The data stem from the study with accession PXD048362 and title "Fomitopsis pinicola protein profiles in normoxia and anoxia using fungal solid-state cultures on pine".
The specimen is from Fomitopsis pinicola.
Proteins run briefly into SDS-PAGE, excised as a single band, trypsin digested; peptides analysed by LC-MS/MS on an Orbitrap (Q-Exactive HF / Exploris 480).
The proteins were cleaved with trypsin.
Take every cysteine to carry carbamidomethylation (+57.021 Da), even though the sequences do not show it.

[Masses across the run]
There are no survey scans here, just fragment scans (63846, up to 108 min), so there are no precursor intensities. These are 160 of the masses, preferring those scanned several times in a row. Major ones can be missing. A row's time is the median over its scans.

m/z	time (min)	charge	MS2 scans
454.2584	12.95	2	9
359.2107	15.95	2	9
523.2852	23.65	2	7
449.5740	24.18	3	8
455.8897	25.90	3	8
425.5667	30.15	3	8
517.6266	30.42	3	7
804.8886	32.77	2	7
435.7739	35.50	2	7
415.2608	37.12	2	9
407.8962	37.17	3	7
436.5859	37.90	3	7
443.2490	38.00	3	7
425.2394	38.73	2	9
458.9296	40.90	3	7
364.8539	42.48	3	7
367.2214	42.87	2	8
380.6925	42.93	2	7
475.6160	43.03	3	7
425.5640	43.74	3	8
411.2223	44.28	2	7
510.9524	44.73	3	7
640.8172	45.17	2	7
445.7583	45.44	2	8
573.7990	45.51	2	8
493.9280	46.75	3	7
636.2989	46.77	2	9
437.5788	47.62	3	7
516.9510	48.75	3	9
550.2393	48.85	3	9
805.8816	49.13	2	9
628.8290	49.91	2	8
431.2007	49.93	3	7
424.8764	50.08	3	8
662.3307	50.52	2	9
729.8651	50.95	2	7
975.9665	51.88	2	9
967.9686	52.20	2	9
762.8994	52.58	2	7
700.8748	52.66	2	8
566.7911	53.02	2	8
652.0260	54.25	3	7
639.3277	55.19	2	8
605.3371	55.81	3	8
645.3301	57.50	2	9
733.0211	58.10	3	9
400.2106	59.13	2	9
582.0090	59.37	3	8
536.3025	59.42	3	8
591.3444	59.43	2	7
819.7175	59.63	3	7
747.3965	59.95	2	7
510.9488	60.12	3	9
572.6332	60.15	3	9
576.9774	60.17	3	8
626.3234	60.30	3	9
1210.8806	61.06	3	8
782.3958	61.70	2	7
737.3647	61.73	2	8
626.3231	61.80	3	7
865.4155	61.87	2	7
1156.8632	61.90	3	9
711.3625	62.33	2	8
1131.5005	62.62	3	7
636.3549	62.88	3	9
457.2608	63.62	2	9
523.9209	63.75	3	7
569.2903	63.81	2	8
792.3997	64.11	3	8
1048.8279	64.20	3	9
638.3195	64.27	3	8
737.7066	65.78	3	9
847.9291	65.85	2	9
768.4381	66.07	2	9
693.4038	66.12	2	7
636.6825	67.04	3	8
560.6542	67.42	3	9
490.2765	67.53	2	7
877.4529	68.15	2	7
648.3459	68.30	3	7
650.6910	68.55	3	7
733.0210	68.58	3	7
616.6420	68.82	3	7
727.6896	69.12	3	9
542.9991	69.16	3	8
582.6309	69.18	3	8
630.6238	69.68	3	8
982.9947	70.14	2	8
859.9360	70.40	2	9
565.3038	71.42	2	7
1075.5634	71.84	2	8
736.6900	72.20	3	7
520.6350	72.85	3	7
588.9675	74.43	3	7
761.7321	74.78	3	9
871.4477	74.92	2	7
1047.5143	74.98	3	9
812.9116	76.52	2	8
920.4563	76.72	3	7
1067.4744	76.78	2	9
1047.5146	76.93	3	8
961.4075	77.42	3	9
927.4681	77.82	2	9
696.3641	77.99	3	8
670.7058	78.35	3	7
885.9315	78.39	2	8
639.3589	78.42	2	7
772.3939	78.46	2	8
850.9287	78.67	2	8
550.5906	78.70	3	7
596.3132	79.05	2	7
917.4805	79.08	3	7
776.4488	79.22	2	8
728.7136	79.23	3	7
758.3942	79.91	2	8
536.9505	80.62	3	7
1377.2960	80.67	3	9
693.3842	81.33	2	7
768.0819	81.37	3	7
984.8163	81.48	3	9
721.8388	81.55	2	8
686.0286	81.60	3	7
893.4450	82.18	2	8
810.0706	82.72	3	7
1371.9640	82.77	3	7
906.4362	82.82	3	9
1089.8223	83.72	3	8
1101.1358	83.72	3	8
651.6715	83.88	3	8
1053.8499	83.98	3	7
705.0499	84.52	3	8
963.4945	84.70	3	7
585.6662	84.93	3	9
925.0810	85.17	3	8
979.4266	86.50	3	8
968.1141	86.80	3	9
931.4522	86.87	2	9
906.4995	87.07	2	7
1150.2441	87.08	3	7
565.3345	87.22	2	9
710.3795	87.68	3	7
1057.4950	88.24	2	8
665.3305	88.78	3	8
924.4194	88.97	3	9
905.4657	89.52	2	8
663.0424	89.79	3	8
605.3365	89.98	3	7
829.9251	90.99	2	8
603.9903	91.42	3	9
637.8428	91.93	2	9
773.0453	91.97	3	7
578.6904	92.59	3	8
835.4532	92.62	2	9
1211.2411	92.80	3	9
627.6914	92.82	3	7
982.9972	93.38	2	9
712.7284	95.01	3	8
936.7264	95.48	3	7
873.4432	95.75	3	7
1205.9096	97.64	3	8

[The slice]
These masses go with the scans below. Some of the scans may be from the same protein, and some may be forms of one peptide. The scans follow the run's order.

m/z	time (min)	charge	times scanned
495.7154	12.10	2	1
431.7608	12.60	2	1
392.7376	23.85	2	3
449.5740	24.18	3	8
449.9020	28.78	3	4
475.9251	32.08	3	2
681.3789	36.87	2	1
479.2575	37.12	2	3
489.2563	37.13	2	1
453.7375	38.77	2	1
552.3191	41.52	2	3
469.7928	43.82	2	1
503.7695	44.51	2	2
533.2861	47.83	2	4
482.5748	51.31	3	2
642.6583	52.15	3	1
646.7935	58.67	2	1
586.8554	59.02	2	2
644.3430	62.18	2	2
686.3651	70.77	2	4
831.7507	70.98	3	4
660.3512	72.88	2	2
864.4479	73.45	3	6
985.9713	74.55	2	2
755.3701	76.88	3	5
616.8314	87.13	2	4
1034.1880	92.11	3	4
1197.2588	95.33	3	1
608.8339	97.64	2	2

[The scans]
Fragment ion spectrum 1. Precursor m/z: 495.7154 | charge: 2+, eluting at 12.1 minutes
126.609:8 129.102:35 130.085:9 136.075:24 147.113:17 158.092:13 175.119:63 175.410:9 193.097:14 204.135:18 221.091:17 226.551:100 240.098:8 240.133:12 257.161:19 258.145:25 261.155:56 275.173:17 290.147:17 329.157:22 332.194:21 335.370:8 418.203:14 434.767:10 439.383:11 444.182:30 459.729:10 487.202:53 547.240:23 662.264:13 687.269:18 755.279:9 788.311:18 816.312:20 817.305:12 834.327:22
Putative peptide: RGDDEGGER
Estimated probability: 0.99
From: Splicing factor U2AF subunit (FOMPIDRAFT_1134127, S8F6M9, Fomitopsis schrenkii)
What each peak is: y_1 (175.119) | y_4 (418.203) | y_5 (547.240) | y_6 (662.264) | y_8 (834.327) | b_3 (329.157) | b_4 (444.182) | b_7 (687.269) | b_8 (816.312) | y_1-17 (158.092) | y_8-17 (817.305) | a_8 (788.311) | prec-17^2+ (487.202)

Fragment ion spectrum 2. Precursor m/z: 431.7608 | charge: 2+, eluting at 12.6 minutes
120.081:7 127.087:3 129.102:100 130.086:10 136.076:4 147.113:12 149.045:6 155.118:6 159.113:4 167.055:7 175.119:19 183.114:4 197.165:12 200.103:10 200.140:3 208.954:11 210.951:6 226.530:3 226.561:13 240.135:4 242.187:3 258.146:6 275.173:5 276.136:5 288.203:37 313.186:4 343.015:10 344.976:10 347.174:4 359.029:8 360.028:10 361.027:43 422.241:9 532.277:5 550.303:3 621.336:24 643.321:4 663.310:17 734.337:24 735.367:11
Putative peptide: KIAQFQK
Estimated probability: 0.99
From: UTP--glucose-1-phosphate uridylyltransferase (FOMPIDRAFT_1160135, S8EHB2, Fomitopsis schrenkii)
What each peak is: y_1 (147.113) | y_2 (275.173) | y_3 (422.241) | y_4 (550.303) | y_5 (621.336) | b_2 (242.187) | y_1-18 (129.102) | y_1-17 (130.086) | y_2-17 (258.146) | Imm-F (120.081)

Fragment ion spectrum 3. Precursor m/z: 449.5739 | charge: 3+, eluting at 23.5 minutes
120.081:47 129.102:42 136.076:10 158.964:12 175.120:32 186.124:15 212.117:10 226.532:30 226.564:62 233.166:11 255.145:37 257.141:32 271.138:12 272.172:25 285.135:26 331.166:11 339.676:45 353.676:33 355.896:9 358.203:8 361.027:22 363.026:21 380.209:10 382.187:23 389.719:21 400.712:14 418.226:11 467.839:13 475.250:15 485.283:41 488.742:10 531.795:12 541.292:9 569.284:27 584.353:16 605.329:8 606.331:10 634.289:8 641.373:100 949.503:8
Putative peptide: HFLNGHGVNVPR
Estimated probability: 0.99
From: UTP--glucose-1-phosphate uridylyltransferase (FOMPIDRAFT_1160135, S8EHB2, Fomitopsis schrenkii)
What each peak is: y_1 (175.120) | y_2 (272.172) | y_3^2+ (186.124) | y_4 (485.283) | y_5 (584.353) | y_6 (641.373) | y_7^2+ (389.719) | y_8^2+ (418.226) | y_9 (949.503) | y_9^2+ (475.250) | y_10^2+ (531.795) | y_11^2+ (605.329) | b_2 (285.135) | b_5 (569.284) | b_6^2+ (353.676) | b_7^2+ (382.187) | b_9^2+ (488.742) | y_2-17 (255.145) | b_3-18 (380.209) | a_2 (257.141) | a_5 (541.292) | int. GVN (271.138) | Imm-F (120.081)

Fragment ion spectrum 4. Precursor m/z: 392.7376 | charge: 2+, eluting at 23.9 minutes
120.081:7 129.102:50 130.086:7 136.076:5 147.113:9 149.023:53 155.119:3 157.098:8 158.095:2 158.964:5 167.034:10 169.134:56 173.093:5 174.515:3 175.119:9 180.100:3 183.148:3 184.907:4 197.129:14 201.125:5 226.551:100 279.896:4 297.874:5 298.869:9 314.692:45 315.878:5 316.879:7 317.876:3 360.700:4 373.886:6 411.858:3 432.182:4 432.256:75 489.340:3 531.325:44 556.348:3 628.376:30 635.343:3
Putative peptide: unknown

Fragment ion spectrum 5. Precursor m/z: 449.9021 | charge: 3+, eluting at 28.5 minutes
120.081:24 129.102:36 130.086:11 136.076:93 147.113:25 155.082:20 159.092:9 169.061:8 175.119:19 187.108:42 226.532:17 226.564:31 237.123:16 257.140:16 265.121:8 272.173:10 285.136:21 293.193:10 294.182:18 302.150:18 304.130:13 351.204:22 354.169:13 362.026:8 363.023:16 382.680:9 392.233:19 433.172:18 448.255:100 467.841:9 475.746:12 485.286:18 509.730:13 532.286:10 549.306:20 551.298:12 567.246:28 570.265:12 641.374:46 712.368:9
Relative to scan 3, this peptide measures about 0.98 Da heavier. Recurring here: that scan's b_2, y_1, y_2, y_4 and y_6. Shifted by that mass, divided by the ion's charge: that scan's b_5 to 570.265, b_6^2+ to 354.169, b_7^2+ to 382.680, y_9^2+ to 475.746, y_10^2+ to 532.286.
Putative peptide: HFLN(+0.98)GHGVNVPR
Estimated probability: 0.95
From: UTP--glucose-1-phosphate uridylyltransferase (FOMPIDRAFT_1160135, S8EHB2, Fomitopsis schrenkii)
What each peak is: y_1 (175.119) | y_2 (272.173) | y_4 (485.286) | y_6 (641.374) | y_9^2+ (475.746) | y_10^2+ (532.286) | b_2 (285.136) | b_5 (570.265) | b_6^2+ (354.169) | b_7^2+ (382.680) | a_2 (257.140) | Imm-F (120.081)

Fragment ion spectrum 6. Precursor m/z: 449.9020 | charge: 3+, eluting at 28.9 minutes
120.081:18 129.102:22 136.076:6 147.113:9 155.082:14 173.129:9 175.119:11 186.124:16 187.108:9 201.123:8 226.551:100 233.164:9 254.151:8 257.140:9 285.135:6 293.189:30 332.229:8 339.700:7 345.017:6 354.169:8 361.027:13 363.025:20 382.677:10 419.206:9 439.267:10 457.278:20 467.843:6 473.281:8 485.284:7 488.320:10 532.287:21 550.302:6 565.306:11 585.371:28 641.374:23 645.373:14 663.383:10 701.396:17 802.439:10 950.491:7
The same precursor as scan 5 and at about the same time. Recurring here: that scan's b_2, b_6^2+, b_7^2+, y_1, y_4, y_6 and y_10^2+.
Putative peptide: HFLN(+0.98)GHGVNVPR
Estimated probability: 0.95
From: UTP--glucose-1-phosphate uridylyltransferase (FOMPIDRAFT_1160135, S8EHB2, Fomitopsis schrenkii)
What each peak is: y_1 (175.119) | y_3^2+ (186.124) | y_4 (485.284) | y_6 (641.374) | y_9 (950.491) | y_10^2+ (532.287) | b_2 (285.135) | b_6^2+ (354.169) | b_7^2+ (382.677) | a_2 (257.140) | Imm-F (120.081)

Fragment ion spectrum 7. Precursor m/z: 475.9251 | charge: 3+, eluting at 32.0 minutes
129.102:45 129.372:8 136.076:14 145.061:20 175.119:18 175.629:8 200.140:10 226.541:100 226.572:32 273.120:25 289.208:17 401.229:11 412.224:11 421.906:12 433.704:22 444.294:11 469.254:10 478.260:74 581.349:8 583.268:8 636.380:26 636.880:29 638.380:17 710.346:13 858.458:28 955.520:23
Putative peptide: SGQVVPGYGHGVLR
Estimated probability: 0.99
From: Citrate synthase (DAEQUDRAFT_377950, A0A165P3L1, Daedalea quercina)
What each peak is: y_1 (175.119) | y_4 (444.294) | y_5 (581.349) | y_6 (638.380) | y_7^2+ (401.229) | y_8 (858.458) | y_9 (955.520) | y_9^2+ (478.260) | b_2 (145.061) | b_3 (273.120) | Imm-Y (136.076)

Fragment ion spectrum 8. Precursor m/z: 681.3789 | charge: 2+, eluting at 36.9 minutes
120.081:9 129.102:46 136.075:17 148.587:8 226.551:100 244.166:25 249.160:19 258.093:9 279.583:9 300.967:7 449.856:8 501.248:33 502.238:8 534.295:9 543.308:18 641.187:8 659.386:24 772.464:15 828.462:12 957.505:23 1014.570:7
Putative peptide: IYKETLLPCPK
Estimated probability: 0.99
From: UTP--glucose-1-phosphate uridylyltransferase (FOMPIDRAFT_1160135, S8EHB2, Fomitopsis schrenkii)
What each peak is: y_2 (244.166) | y_4 (501.248) | y_7 (828.462) | y_8 (957.505) | y_9^2+ (543.308) | b_4 (534.295) | y_1-18 (129.102) | a_2 (249.160) | Imm-Y (136.075)

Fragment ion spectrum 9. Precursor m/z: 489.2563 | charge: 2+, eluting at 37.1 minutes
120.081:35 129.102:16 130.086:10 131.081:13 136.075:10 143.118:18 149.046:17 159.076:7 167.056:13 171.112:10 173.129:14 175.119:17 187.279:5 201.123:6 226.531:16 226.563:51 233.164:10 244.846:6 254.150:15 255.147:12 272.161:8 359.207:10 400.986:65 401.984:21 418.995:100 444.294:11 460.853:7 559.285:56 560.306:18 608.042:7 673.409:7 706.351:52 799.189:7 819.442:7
Putative peptide: ASLFAESPR
Estimated probability: 0.99
From: Mitochondrial distribution and morphology protein 10 (MDM10, S8FWX5, Fomitopsis schrenkii)
What each peak is: y_1 (175.119) | y_3 (359.207) | y_5 (559.285) | y_7 (819.442) | b_2 (159.076) | b_3 (272.161) | b_7 (706.351) | y_2-17 (255.147) | b_3-18 (254.150) | a_2 (131.081) | Imm-F (120.081)

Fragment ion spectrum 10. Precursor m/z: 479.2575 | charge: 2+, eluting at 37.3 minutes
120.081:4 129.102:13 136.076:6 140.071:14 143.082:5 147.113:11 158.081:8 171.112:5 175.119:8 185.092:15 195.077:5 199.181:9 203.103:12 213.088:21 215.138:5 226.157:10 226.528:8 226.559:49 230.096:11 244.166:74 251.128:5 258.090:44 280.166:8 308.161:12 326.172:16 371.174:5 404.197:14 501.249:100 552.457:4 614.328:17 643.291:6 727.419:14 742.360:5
Putative peptide: ETLLPCPK
Estimated probability: 0.99
From: UTP--glucose-1-phosphate uridylyltransferase (FOMPIDRAFT_1160135, S8EHB2, Fomitopsis schrenkii)
What each peak is: y_1 (147.113) | y_2 (244.166) | y_3 (404.197) | y_4 (501.249) | y_4^2+ (251.128) | y_5 (614.328) | y_6 (727.419) | y_1-18 (129.102) | y_2-18 (226.157) | b_2-18 (213.088) | b_3-18 (326.172) | a_2 (203.103) | int. TL (215.138) | int. PC-28 (230.096) | int. PC (258.090) | int. LPC (371.174)

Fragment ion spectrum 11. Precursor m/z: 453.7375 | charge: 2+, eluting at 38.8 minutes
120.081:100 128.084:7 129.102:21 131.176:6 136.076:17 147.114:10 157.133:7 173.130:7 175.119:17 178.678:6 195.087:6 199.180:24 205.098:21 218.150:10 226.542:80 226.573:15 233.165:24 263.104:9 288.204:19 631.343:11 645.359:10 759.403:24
Putative peptide: FGAVEDLR
Estimated probability: 0.99
From: Splicing factor U2AF subunit (FOMPIDRAFT_1134127, S8F6M9, Fomitopsis schrenkii)
What each peak is: y_1 (175.119) | y_2 (288.204) | y_5 (631.343) | y_7 (759.403) | b_2 (205.098) | Imm-F (120.081)

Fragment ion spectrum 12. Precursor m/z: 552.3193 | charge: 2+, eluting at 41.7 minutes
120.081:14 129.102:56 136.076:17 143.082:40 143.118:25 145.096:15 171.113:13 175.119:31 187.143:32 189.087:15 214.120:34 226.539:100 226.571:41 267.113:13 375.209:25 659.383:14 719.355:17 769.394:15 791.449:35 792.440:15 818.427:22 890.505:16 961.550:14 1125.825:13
Putative peptide: unidentified

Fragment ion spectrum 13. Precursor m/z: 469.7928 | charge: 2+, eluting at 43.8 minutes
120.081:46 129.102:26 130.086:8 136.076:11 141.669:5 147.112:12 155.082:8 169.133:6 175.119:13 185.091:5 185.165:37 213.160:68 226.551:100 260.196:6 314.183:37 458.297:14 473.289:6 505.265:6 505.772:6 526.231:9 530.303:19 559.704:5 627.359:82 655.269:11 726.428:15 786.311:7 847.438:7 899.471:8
Putative peptide: VLVPGAGLGR
Estimated probability: 0.99
From: carnosine N-methyltransferase (FOMPIDRAFT_1038167, S8DT00, Fomitopsis schrenkii)
What each peak is: y_1 (175.119) | y_5 (473.289) | y_6 (530.303) | y_7 (627.359) | y_7^2+ (314.183) | y_8 (726.428) | b_2 (213.160) | a_2 (185.165) | int. PG (155.082)

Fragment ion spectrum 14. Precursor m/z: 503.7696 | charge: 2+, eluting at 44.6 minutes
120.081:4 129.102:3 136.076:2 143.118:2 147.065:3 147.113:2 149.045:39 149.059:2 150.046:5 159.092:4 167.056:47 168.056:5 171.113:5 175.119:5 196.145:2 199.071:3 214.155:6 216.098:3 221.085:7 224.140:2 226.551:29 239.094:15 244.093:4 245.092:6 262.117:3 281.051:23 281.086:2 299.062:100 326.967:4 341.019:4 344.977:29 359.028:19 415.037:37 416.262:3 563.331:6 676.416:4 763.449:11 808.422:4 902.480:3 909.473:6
Putative peptide: NESLFLQR
Estimated probability: 0.90
From: Large ribosomal subunit protein eL24-related N-terminal domain-containing protein (DAEQUDRAFT_708342, A0A165RFI9, Daedalea quercina)
What each peak is: y_1 (175.119) | y_3 (416.262) | y_4 (563.331) | y_5 (676.416) | y_6 (763.449) | b_2 (244.093) | a_2 (216.098) | Imm-F (120.081)

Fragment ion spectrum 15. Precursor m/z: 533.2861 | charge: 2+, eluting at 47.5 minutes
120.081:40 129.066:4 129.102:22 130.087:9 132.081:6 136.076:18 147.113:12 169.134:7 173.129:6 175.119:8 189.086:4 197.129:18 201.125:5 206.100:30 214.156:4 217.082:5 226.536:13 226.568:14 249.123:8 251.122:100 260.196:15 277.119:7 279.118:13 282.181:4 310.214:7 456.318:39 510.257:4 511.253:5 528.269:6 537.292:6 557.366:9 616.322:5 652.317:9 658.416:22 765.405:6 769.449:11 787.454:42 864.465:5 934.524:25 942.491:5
Putative peptide: MFETTPVIK
Estimated probability: 0.99
From: UTP--glucose-1-phosphate uridylyltransferase (FOMPIDRAFT_1160135, S8EHB2, Fomitopsis schrenkii)
What each peak is: y_1 (147.113) | y_2 (260.196) | y_4 (456.318) | y_5 (557.366) | y_6 (658.416) | y_7 (787.454) | y_8 (934.524) | b_2 (279.118) | y_1-18 (129.102) | y_1-17 (130.087) | y_7-18 (769.449) | a_2 (251.122) | int. PV-28 (169.134) | int. PV (197.129) | int. FE-28 (249.123) | int. FE (277.119) | int. PVI (310.214) | Imm-F (120.081)

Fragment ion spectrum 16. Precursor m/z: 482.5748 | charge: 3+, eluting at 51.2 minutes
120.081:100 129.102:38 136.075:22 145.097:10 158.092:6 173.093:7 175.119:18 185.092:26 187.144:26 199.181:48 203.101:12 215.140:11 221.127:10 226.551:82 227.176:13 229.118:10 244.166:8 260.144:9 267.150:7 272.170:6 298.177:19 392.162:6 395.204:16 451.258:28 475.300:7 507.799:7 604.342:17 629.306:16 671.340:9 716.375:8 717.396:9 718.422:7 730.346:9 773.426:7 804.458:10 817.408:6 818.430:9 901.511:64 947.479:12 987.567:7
Putative peptide: MKVEIDTFSGYR
Estimated probability: 0.90
From: Large ribosomal subunit protein eL24-related N-terminal domain-containing protein (DAEQUDRAFT_708342, A0A165RFI9, Daedalea quercina)
What each peak is: y_1 (175.119) | y_3 (395.204) | y_5 (629.306) | y_6 (730.346) | b_2 (260.144) | b_6 (716.375) | b_7 (817.408) | y_1-17 (158.092) | Imm-F (120.081) | Imm-Y (136.075)
Probable second peptide in the scan: LLTTLPSLEATRK, charge 3, m/z 481.62; its peaks: b_2 (227.176) | y_4 (475.300) | y_5 (604.342) | y_7 (804.458) | y_8 (901.511)

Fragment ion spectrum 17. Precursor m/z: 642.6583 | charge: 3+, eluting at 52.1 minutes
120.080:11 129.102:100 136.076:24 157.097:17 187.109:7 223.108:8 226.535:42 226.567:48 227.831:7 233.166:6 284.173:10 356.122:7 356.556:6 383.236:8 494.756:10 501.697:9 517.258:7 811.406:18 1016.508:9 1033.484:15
Putative peptide: GVGGFFSHNLVAVDAGNHK
Estimated probability: 0.60
From: Sulfide:quinone oxidoreductase, mitochondrial (FOMPIDRAFT_148205, S8ESX1, Fomitopsis schrenkii), if the peptide is right
What each peak is: y_2 (284.173) | y_8 (811.406) | b_2 (157.097) | b_10 (1016.508) | a_2 (129.102) | Imm-F (120.080)

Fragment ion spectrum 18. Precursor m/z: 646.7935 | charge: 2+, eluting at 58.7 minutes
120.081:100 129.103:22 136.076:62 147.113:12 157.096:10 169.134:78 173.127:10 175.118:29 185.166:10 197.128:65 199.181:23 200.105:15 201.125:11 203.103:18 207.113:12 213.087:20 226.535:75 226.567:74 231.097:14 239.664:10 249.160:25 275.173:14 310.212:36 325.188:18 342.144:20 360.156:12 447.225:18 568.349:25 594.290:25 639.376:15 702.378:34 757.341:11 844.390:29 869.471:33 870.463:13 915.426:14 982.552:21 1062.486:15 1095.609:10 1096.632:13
Putative peptide: ETFASYFGDQK
Estimated probability: 0.99
From: Sulfide:quinone oxidoreductase, mitochondrial (FOMPIDRAFT_148205, S8ESX1, Fomitopsis schrenkii)
What each peak is: y_1 (147.113) | y_2 (275.173) | y_4 (447.225) | y_5 (594.290) | y_6 (757.341) | y_7 (844.390) | y_8 (915.426) | y_9 (1062.486) | b_2 (231.097) | y_1-18 (129.103) | b_2-18 (213.087) | b_3-18 (360.156) | a_2 (203.103) | Imm-F (120.081) | Imm-Y (136.076)

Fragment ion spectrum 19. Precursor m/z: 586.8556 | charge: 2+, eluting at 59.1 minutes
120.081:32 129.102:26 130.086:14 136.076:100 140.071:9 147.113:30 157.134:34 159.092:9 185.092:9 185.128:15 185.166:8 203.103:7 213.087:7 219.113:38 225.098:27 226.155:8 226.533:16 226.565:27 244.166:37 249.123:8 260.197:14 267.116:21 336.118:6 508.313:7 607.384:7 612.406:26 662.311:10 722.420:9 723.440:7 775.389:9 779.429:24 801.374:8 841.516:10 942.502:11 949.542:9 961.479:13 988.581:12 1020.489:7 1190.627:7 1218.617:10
Putative peptide: AIFTQPVGVIK
Estimated probability: 0.99
From: Sulfide:quinone oxidoreductase, mitochondrial (FOMPIDRAFT_148205, S8ESX1, Fomitopsis schrenkii)
What each peak is: y_1 (147.113) | y_2 (260.197) | y_6 (612.406) | y_8 (841.516) | y_9 (988.581) | b_2 (185.128) | y_1-18 (129.102) | y_1-17 (130.086) | y_7-17 (723.440) | a_2 (157.134) | Imm-F (120.081)

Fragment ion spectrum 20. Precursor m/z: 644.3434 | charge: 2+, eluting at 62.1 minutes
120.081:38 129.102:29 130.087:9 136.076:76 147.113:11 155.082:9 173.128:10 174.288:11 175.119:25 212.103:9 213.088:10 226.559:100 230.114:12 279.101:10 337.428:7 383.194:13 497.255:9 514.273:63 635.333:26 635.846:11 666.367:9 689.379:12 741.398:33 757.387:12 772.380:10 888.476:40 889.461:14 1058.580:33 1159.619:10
Putative peptide: QTGLFNLPGANR
Estimated probability: 0.99
From: Splicing factor U2AF subunit (FOMPIDRAFT_1134127, S8F6M9, Fomitopsis schrenkii)
What each peak is: y_1 (175.119) | y_5 (514.273) | y_7 (741.398) | y_8 (888.476) | y_10 (1058.580) | y_11 (1159.619) | b_2 (230.114) | y_5-17 (497.255) | b_2-18 (212.103) | b_2-17 (213.088) | b_4-17 (383.194) | b_7-17 (757.387) | prec-18^2+ (635.333) | int. PG (155.082) | Imm-F (120.081)

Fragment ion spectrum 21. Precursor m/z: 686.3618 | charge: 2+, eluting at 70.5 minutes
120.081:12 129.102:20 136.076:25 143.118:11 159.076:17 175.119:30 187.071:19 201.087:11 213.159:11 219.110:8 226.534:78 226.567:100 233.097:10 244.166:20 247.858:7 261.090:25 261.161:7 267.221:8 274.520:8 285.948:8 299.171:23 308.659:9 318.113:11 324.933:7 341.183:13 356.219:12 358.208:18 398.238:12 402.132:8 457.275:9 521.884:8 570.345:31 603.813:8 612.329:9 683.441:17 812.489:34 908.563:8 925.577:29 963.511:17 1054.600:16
Putative peptide: GEMELEIIVNPK
Estimated probability: 0.99
From: UTP--glucose-1-phosphate uridylyltransferase (FOMPIDRAFT_1160135, S8EHB2, Fomitopsis schrenkii)
What each peak is: y_2 (244.166) | y_3 (358.208) | y_4 (457.275) | y_6 (683.441) | y_7 (812.489) | y_8 (925.577) | y_9 (1054.600) | b_2 (187.071) | b_3 (318.113) | y_1-18 (129.102) | y_3-17 (341.183) | y_7-17^2+ (398.238) | a_2 (159.076) | int. LEI (356.219)

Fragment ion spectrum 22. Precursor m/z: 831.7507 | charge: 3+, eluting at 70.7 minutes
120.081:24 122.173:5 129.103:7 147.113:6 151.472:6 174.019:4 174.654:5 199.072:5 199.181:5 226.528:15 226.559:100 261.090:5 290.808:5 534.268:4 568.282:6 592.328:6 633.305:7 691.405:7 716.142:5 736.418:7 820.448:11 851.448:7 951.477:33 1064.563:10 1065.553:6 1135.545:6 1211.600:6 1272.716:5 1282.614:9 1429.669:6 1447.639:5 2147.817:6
Putative peptide: ILQHMIDSQSEFIMEVTDKTK
Estimated probability: 0.90
From: UTP--glucose-1-phosphate uridylyltransferase (FOMPIDRAFT_1160135, S8EHB2, Fomitopsis schrenkii)
What each peak is: y_1 (147.113) | y_5 (592.328) | y_6 (691.405) | y_7 (820.448) | y_8 (951.477) | y_9 (1064.563) | b_6 (736.418) | b_7 (851.448) | b_11 (1282.614) | b_12 (1429.669) | y_1-18 (129.103) | b_10-18 (1135.545) | b_10-18^2+ (568.282) | b_11-17^2+ (633.305) | a_2 (199.181) | int. ME (261.090) | Imm-F (120.081)

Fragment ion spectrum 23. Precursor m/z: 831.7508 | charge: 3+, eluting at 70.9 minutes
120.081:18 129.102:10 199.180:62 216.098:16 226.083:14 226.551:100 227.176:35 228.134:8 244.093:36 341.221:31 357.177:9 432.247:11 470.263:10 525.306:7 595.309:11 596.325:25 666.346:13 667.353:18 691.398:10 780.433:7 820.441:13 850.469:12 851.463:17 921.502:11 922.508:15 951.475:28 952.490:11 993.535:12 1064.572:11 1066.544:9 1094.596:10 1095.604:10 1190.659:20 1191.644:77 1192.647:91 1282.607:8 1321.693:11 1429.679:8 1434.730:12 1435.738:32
Same precursor as scan 22 and at about the same time. Recurring here: scan 22's b_11, b_12, y_6, y_7, y_8 and y_9.
Putative peptide: ILQHMIDSQSEFIMEVTDKTK
Estimated probability: 0.90
From: UTP--glucose-1-phosphate uridylyltransferase (FOMPIDRAFT_1160135, S8EHB2, Fomitopsis schrenkii)
What each peak is: y_6 (691.398) | y_7 (820.441) | y_8 (951.475) | y_9 (1064.572) | b_2 (227.176) | b_9 (1066.544) | b_11 (1282.607) | b_12 (1429.679) | y_1-18 (129.102) | a_2 (199.180) | Imm-F (120.081)

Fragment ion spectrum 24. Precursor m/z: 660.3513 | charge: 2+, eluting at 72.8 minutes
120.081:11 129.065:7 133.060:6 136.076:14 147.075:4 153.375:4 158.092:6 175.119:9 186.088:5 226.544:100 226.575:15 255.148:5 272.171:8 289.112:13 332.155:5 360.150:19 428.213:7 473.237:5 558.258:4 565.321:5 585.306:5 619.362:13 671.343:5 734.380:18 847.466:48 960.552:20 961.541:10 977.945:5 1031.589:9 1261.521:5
Putative peptide: SSNAILDFTVPR
Estimated probability: 0.99
From: Mitochondrial distribution and morphology protein 10 (MDM10, S8FWX5, Fomitopsis schrenkii)
What each peak is: y_1 (175.119) | y_2 (272.171) | y_5 (619.362) | y_6 (734.380) | y_7 (847.466) | y_8 (960.552) | y_9 (1031.589) | b_3 (289.112) | b_4 (360.150) | b_5 (473.237) | y_1-17 (158.092) | y_2-17 (255.148) | a_2 (147.075) | a_4 (332.155) | int. NA (186.088) | Imm-F (120.081)

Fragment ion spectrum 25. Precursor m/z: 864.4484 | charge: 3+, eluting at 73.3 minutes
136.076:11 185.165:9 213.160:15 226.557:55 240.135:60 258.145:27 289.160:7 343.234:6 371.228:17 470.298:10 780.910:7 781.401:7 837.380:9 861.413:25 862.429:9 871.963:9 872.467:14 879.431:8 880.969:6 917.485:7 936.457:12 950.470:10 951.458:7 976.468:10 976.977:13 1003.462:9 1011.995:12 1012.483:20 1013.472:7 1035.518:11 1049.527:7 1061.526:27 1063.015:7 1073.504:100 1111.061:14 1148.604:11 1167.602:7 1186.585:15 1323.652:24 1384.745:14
Putative peptide: GTVIVVANEGQSIHIPDGCILENR
Estimated probability: 0.90
From: UTP--glucose-1-phosphate uridylyltransferase (FOMPIDRAFT_1160135, S8EHB2, Fomitopsis schrenkii)
What each peak is: y_2 (289.160) | y_7 (861.413) | y_8 (976.468) | y_9 (1073.504) | y_10 (1186.585) | y_11 (1323.652) | y_18^2+ (1011.995) | y_19^2+ (1061.526) | y_20^2+ (1111.061) | y_21^2+ (1167.602) | b_3 (258.145) | b_4 (371.228) | b_5 (470.298) | y_18-17^2+ (1003.462) | b_3-18 (240.135) | a_4 (343.234) | int. VI-28 (185.165) | int. VI (213.160)

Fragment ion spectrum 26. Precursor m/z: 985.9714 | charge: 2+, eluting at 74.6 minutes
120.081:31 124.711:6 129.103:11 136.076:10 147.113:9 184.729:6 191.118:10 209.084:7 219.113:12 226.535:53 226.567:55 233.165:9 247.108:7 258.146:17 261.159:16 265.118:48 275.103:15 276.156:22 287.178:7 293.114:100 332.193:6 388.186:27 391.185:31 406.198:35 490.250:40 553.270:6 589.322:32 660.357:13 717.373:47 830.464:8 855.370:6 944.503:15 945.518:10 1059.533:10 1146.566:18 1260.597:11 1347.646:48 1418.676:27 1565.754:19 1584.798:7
Putative peptide: EYLFASNSDNLGAVVDEK
Estimated probability: 0.99
From: UTP--glucose-1-phosphate uridylyltransferase (FOMPIDRAFT_1160135, S8EHB2, Fomitopsis schrenkii)
What each peak is: y_1 (147.113) | y_2 (276.156) | y_3 (391.185) | y_4 (490.250) | y_5 (589.322) | y_6 (660.357) | y_7 (717.373) | y_8 (830.464) | y_9 (944.503) | y_10 (1059.533) | y_11 (1146.566) | y_12 (1260.597) | y_13 (1347.646) | y_14 (1418.676) | y_15 (1565.754) | b_2 (293.114) | b_3 (406.198) | b_4 (553.270) | y_1-18 (129.103) | y_2-18 (258.146) | b_2-18 (275.103) | b_3-18 (388.186) | a_2 (265.118) | int. FA-28 (191.118) | int. FA (219.113) | int. LF-28 (233.165) | int. LF (261.159) | Imm-F (120.081) | Imm-Y (136.076)

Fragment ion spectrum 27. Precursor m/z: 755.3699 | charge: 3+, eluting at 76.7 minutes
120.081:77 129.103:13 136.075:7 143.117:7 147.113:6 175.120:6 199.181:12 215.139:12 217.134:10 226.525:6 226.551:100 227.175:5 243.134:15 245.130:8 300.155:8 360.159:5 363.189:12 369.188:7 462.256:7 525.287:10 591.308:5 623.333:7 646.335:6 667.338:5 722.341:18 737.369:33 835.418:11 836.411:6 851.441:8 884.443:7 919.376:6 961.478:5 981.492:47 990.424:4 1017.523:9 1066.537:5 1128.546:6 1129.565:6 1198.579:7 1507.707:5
Compared with scan 22, the neutral mass is about 229.14 Da lighter. Recurring here: scan 22's b_7 and y_1. Shifted by that mass: that scan's y_5 to 363.189 (y_3 here), y_6 to 462.256 (y_4 here), y_8 to 722.341 (y_6 here), y_9 to 835.418 (y_7 here).
Putative peptide: ILQHMIDSQSEFIMEVTDK
Estimated probability: 0.99
From: UTP--glucose-1-phosphate uridylyltransferase (FOMPIDRAFT_1160135, S8EHB2, Fomitopsis schrenkii)
What each peak is: y_1 (147.113) | y_3 (363.189) | y_4 (462.256) | y_6 (722.341) | y_7 (835.418) | y_10 (1198.579) | b_2 (227.175) | b_5 (623.333) | b_7 (851.441) | b_9 (1066.537) | y_1-18 (129.103) | a_2 (199.181) | int. MID (360.159) | Imm-F (120.081)
Probable second peptide in the scan: LEGVACSSDAFFPFPDNVHR, charge 3, m/z 755.68; its peaks: y_1 (175.120) | b_2 (243.134) | b_3 (300.155) | y_4 (525.287) | y_6 (737.369) | y_7 (884.443) | y_8 (981.492) | b_10 (990.424)

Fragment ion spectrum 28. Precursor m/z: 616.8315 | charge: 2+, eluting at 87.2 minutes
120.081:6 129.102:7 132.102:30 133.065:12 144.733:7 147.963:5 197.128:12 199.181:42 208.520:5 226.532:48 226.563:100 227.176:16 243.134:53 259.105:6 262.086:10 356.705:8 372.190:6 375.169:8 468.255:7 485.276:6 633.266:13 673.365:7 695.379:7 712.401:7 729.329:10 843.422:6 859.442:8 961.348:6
Putative peptide: LLSGNLNM(+15.99)IEL
Estimated probability: 0.99
From: UTP--glucose-1-phosphate uridylyltransferase (FOMPIDRAFT_1160135, S8EHB2, Fomitopsis schrenkii)
What each peak is: y_1 (132.102) | b_2 (227.176) | b_5 (485.276) | b_7 (712.401) | b_8 (859.442) | y_2-18 (243.134) | b_7-17 (695.379) | a_2 (199.181) | int. SGN (259.105) | int. LSGN (372.190) | int. LNM(+15.99) (375.169)

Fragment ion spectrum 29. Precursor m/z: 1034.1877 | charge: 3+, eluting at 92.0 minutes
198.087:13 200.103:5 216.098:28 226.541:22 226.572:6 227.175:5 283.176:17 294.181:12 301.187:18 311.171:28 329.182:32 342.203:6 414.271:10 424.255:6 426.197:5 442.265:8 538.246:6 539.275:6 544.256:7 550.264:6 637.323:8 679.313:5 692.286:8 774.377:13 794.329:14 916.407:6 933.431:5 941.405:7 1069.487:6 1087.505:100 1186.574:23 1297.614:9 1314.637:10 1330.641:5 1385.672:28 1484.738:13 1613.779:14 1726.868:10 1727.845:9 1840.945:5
Putative peptide: GGTLIDYEGNIQLLEVAQVPSEHVEDFK
Estimated probability: 0.99
From: UTP--glucose-1-phosphate uridylyltransferase (FOMPIDRAFT_1160135, S8EHB2, Fomitopsis schrenkii)
What each peak is: y_2 (294.181) | y_4 (538.246) | y_5 (637.323) | y_6 (774.377) | y_9 (1087.505) | y_9^2+ (544.256) | y_10 (1186.574) | y_11 (1314.637) | y_12 (1385.672) | y_13 (1484.738) | y_14 (1613.779) | y_15 (1726.868) | b_3 (216.098) | b_4 (329.182) | b_5 (442.265) | y_9-18 (1069.487) | y_11-17 (1297.614) | b_3-18 (198.087) | b_4-18 (311.171) | b_5-18 (424.255) | a_4 (301.187) | a_5 (414.271) | int. AQ (200.103) | int. LI (227.175) | int. LID (342.203) | int. PSEHV (550.264)

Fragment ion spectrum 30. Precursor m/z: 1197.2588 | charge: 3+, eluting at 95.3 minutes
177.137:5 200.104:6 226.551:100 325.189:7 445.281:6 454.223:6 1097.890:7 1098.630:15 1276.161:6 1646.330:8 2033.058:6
Putative peptide: AAGTPLNEGDIAVLDANDYHYYQPGWTLVGAGLK
Estimated probability: 0.60
From: Sulfide:quinone oxidoreductase, mitochondrial (FOMPIDRAFT_148205, S8ESX1, Fomitopsis schrenkii), if the peptide is right
What each peak is: y_5 (445.281) | y_11 (1098.630) | b_3 (200.104)

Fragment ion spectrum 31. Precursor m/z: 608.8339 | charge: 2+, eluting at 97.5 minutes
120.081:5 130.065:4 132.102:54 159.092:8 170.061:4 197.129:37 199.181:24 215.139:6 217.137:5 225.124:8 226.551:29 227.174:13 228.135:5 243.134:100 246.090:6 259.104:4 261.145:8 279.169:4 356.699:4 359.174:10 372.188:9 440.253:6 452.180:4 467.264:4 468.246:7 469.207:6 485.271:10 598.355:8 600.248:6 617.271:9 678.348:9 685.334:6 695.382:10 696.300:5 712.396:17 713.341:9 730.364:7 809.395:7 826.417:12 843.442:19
Compared with scan 28, this peptide measures about 16.00 Da lighter. Shared peaks include scan 28's b_2, b_5, b_7 and y_1. Shifted by that mass: that scan's b_8 to 843.442.
Putative peptide: LLSGNLNMIEL
Estimated probability: 0.99
From: UTP--glucose-1-phosphate uridylyltransferase (FOMPIDRAFT_1160135, S8EHB2, Fomitopsis schrenkii)
What each peak is: y_1 (132.102) | y_2 (261.145) | b_2 (227.174) | b_5 (485.271) | b_6 (598.355) | b_7 (712.396) | b_8 (843.442) | y_2-18 (243.134) | b_5-18 (467.264) | b_5-17 (468.246) | b_8-17 (826.417) | a_2 (199.181) | int. NL (228.135) | int. NM (246.090) | int. SGN (259.104) | int. LNM (359.174) | int. LSGN (372.188)

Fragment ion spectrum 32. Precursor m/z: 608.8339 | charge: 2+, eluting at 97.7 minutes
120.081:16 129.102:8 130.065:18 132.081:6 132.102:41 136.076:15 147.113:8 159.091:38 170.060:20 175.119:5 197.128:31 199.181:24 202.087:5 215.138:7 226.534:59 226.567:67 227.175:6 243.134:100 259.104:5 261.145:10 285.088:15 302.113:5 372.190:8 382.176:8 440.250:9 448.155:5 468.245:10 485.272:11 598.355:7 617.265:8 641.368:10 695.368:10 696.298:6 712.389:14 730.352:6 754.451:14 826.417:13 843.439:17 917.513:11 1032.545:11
The same precursor as scan 31 and at about the same time. Recurring here: that scan's b_2, b_5, b_6, b_8, y_1 and y_2.
Putative peptide: LLSGNLNMIEL
Estimated probability: 0.99
From: UTP--glucose-1-phosphate uridylyltransferase (FOMPIDRAFT_1160135, S8EHB2, Fomitopsis schrenkii)
What each peak is: y_1 (132.102) | y_2 (261.145) | b_2 (227.175) | b_5 (485.272) | b_6 (598.355) | b_8 (843.439) | y_2-18 (243.134) | b_5-17 (468.245) | b_7-17 (695.368) | b_8-17 (826.417) | a_2 (199.181) | int. SGN (259.104) | int. LSGN (372.190)
Probable second peptide in the scan: WDYIFSFIK, charge 2, m/z 609.81; its peaks: y_1 (147.113) | b_2 (302.113) | y_5 (641.368) | y_6 (754.451) | y_7 (917.513) | y_8 (1032.545)

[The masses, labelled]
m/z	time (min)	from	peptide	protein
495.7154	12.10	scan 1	RGDDEGGER	Splicing factor U2AF subunit (S8F6M9)
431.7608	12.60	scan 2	KIAQFQK	UTP--glucose-1-phosphate uridylyltransferase (S8EHB2)
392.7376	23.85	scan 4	not assigned	-
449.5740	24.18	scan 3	HFLNGHGVNVPR	UTP--glucose-1-phosphate uridylyltransferase (S8EHB2)
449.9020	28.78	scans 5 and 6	HFLN(+0.98)GHGVNVPR	UTP--glucose-1-phosphate uridylyltransferase (S8EHB2)
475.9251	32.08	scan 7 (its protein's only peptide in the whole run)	SGQVVPGYGHGVLR	Citrate synthase (A0A165P3L1) (rests on one peptide)
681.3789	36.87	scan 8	IYKETLLPCPK	UTP--glucose-1-phosphate uridylyltransferase (S8EHB2)
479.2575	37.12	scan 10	ETLLPCPK	UTP--glucose-1-phosphate uridylyltransferase (S8EHB2)
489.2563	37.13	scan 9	ASLFAESPR	MDM10
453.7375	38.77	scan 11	FGAVEDLR	Splicing factor U2AF subunit (S8F6M9)
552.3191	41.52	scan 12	not assigned	-
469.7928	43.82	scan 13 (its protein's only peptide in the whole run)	VLVPGAGLGR	carnosine N-methyltransferase (S8DT00) (rests on one peptide)
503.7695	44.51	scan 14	NESLFLQR	Large ribosomal subunit protein eL24-related N-terminal domain-containing protein (A0A165RFI9)
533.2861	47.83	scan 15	MFETTPVIK	UTP--glucose-1-phosphate uridylyltransferase (S8EHB2)
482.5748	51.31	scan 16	MKVEIDTFSGYR	Large ribosomal subunit protein eL24-related N-terminal domain-containing protein (A0A165RFI9)
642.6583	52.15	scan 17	GVGGFFSHNLVAVDAGNHK (uncertain)	Sulfide:quinone oxidoreductase, mitochondrial (S8ESX1), if the peptide is right
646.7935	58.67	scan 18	ETFASYFGDQK	Sulfide:quinone oxidoreductase, mitochondrial (S8ESX1)
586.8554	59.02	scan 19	AIFTQPVGVIK	Sulfide:quinone oxidoreductase, mitochondrial (S8ESX1)
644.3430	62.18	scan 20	QTGLFNLPGANR	Splicing factor U2AF subunit (S8F6M9)
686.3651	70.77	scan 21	GEMELEIIVNPK	UTP--glucose-1-phosphate uridylyltransferase (S8EHB2)
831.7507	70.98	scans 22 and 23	ILQHMIDSQSEFIMEVTDKTK	UTP--glucose-1-phosphate uridylyltransferase (S8EHB2)
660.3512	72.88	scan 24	SSNAILDFTVPR	MDM10
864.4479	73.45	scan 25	GTVIVVANEGQSIHIPDGCILENR	UTP--glucose-1-phosphate uridylyltransferase (S8EHB2)
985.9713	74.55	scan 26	EYLFASNSDNLGAVVDEK	UTP--glucose-1-phosphate uridylyltransferase (S8EHB2)
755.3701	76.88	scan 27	ILQHMIDSQSEFIMEVTDK	UTP--glucose-1-phosphate uridylyltransferase (S8EHB2)
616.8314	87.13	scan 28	LLSGNLNM(+15.99)IEL	UTP--glucose-1-phosphate uridylyltransferase (S8EHB2)
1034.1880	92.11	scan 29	GGTLIDYEGNIQLLEVAQVPSEHVEDFK	UTP--glucose-1-phosphate uridylyltransferase (S8EHB2)
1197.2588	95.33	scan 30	AAGTPLNEGDIAVLDANDYHYYQPGWTLVGAGLK (uncertain)	Sulfide:quinone oxidoreductase, mitochondrial (S8ESX1), if the peptide is right
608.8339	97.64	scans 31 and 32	LLSGNLNMIEL	UTP--glucose-1-phosphate uridylyltransferase (S8EHB2)

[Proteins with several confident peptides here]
- Scans 1, 11 and 20: 3 peptides of Splicing factor U2AF subunit (FOMPIDRAFT_1134127, S8F6M9, Fomitopsis schrenkii). These scans cover residues 12-20, 73-84 and 374-381 of its 475 residues.
- Scans 2, 3, 5, 6, 8, 10, 15, 21, 22, 23, 25, 26, 27, 28, 29, 31 and 32: 12 peptides of UTP--glucose-1-phosphate uridylyltransferase (FOMPIDRAFT_1160135, S8EHB2, Fomitopsis schrenkii). These scans cover residues 199-209, 245-283, 288-315, 342-353, 374-385, 419-427, 434-440 and 470-504 of its 504 residues.
- Scans 9 and 24: 2 peptides of Mitochondrial distribution and morphology protein 10 (MDM10, S8FWX5, Fomitopsis schrenkii). These scans cover residues 30-41 and 161-169 of its 447 residues.
- Scans 14 and 16: 2 peptides of Large ribosomal subunit protein eL24-related N-terminal domain-containing protein (DAEQUDRAFT_708342, A0A165RFI9, Daedalea quercina). These scans cover residues 1-12 and 36-43 of its 150 residues.
- Scans 18 and 19: 2 peptides of Sulfide:quinone oxidoreductase, mitochondrial (FOMPIDRAFT_148205, S8ESX1, Fomitopsis schrenkii). These scans cover residues 189-199 and 401-411 of its 457 residues. Scans 17 and 30 may belong here too.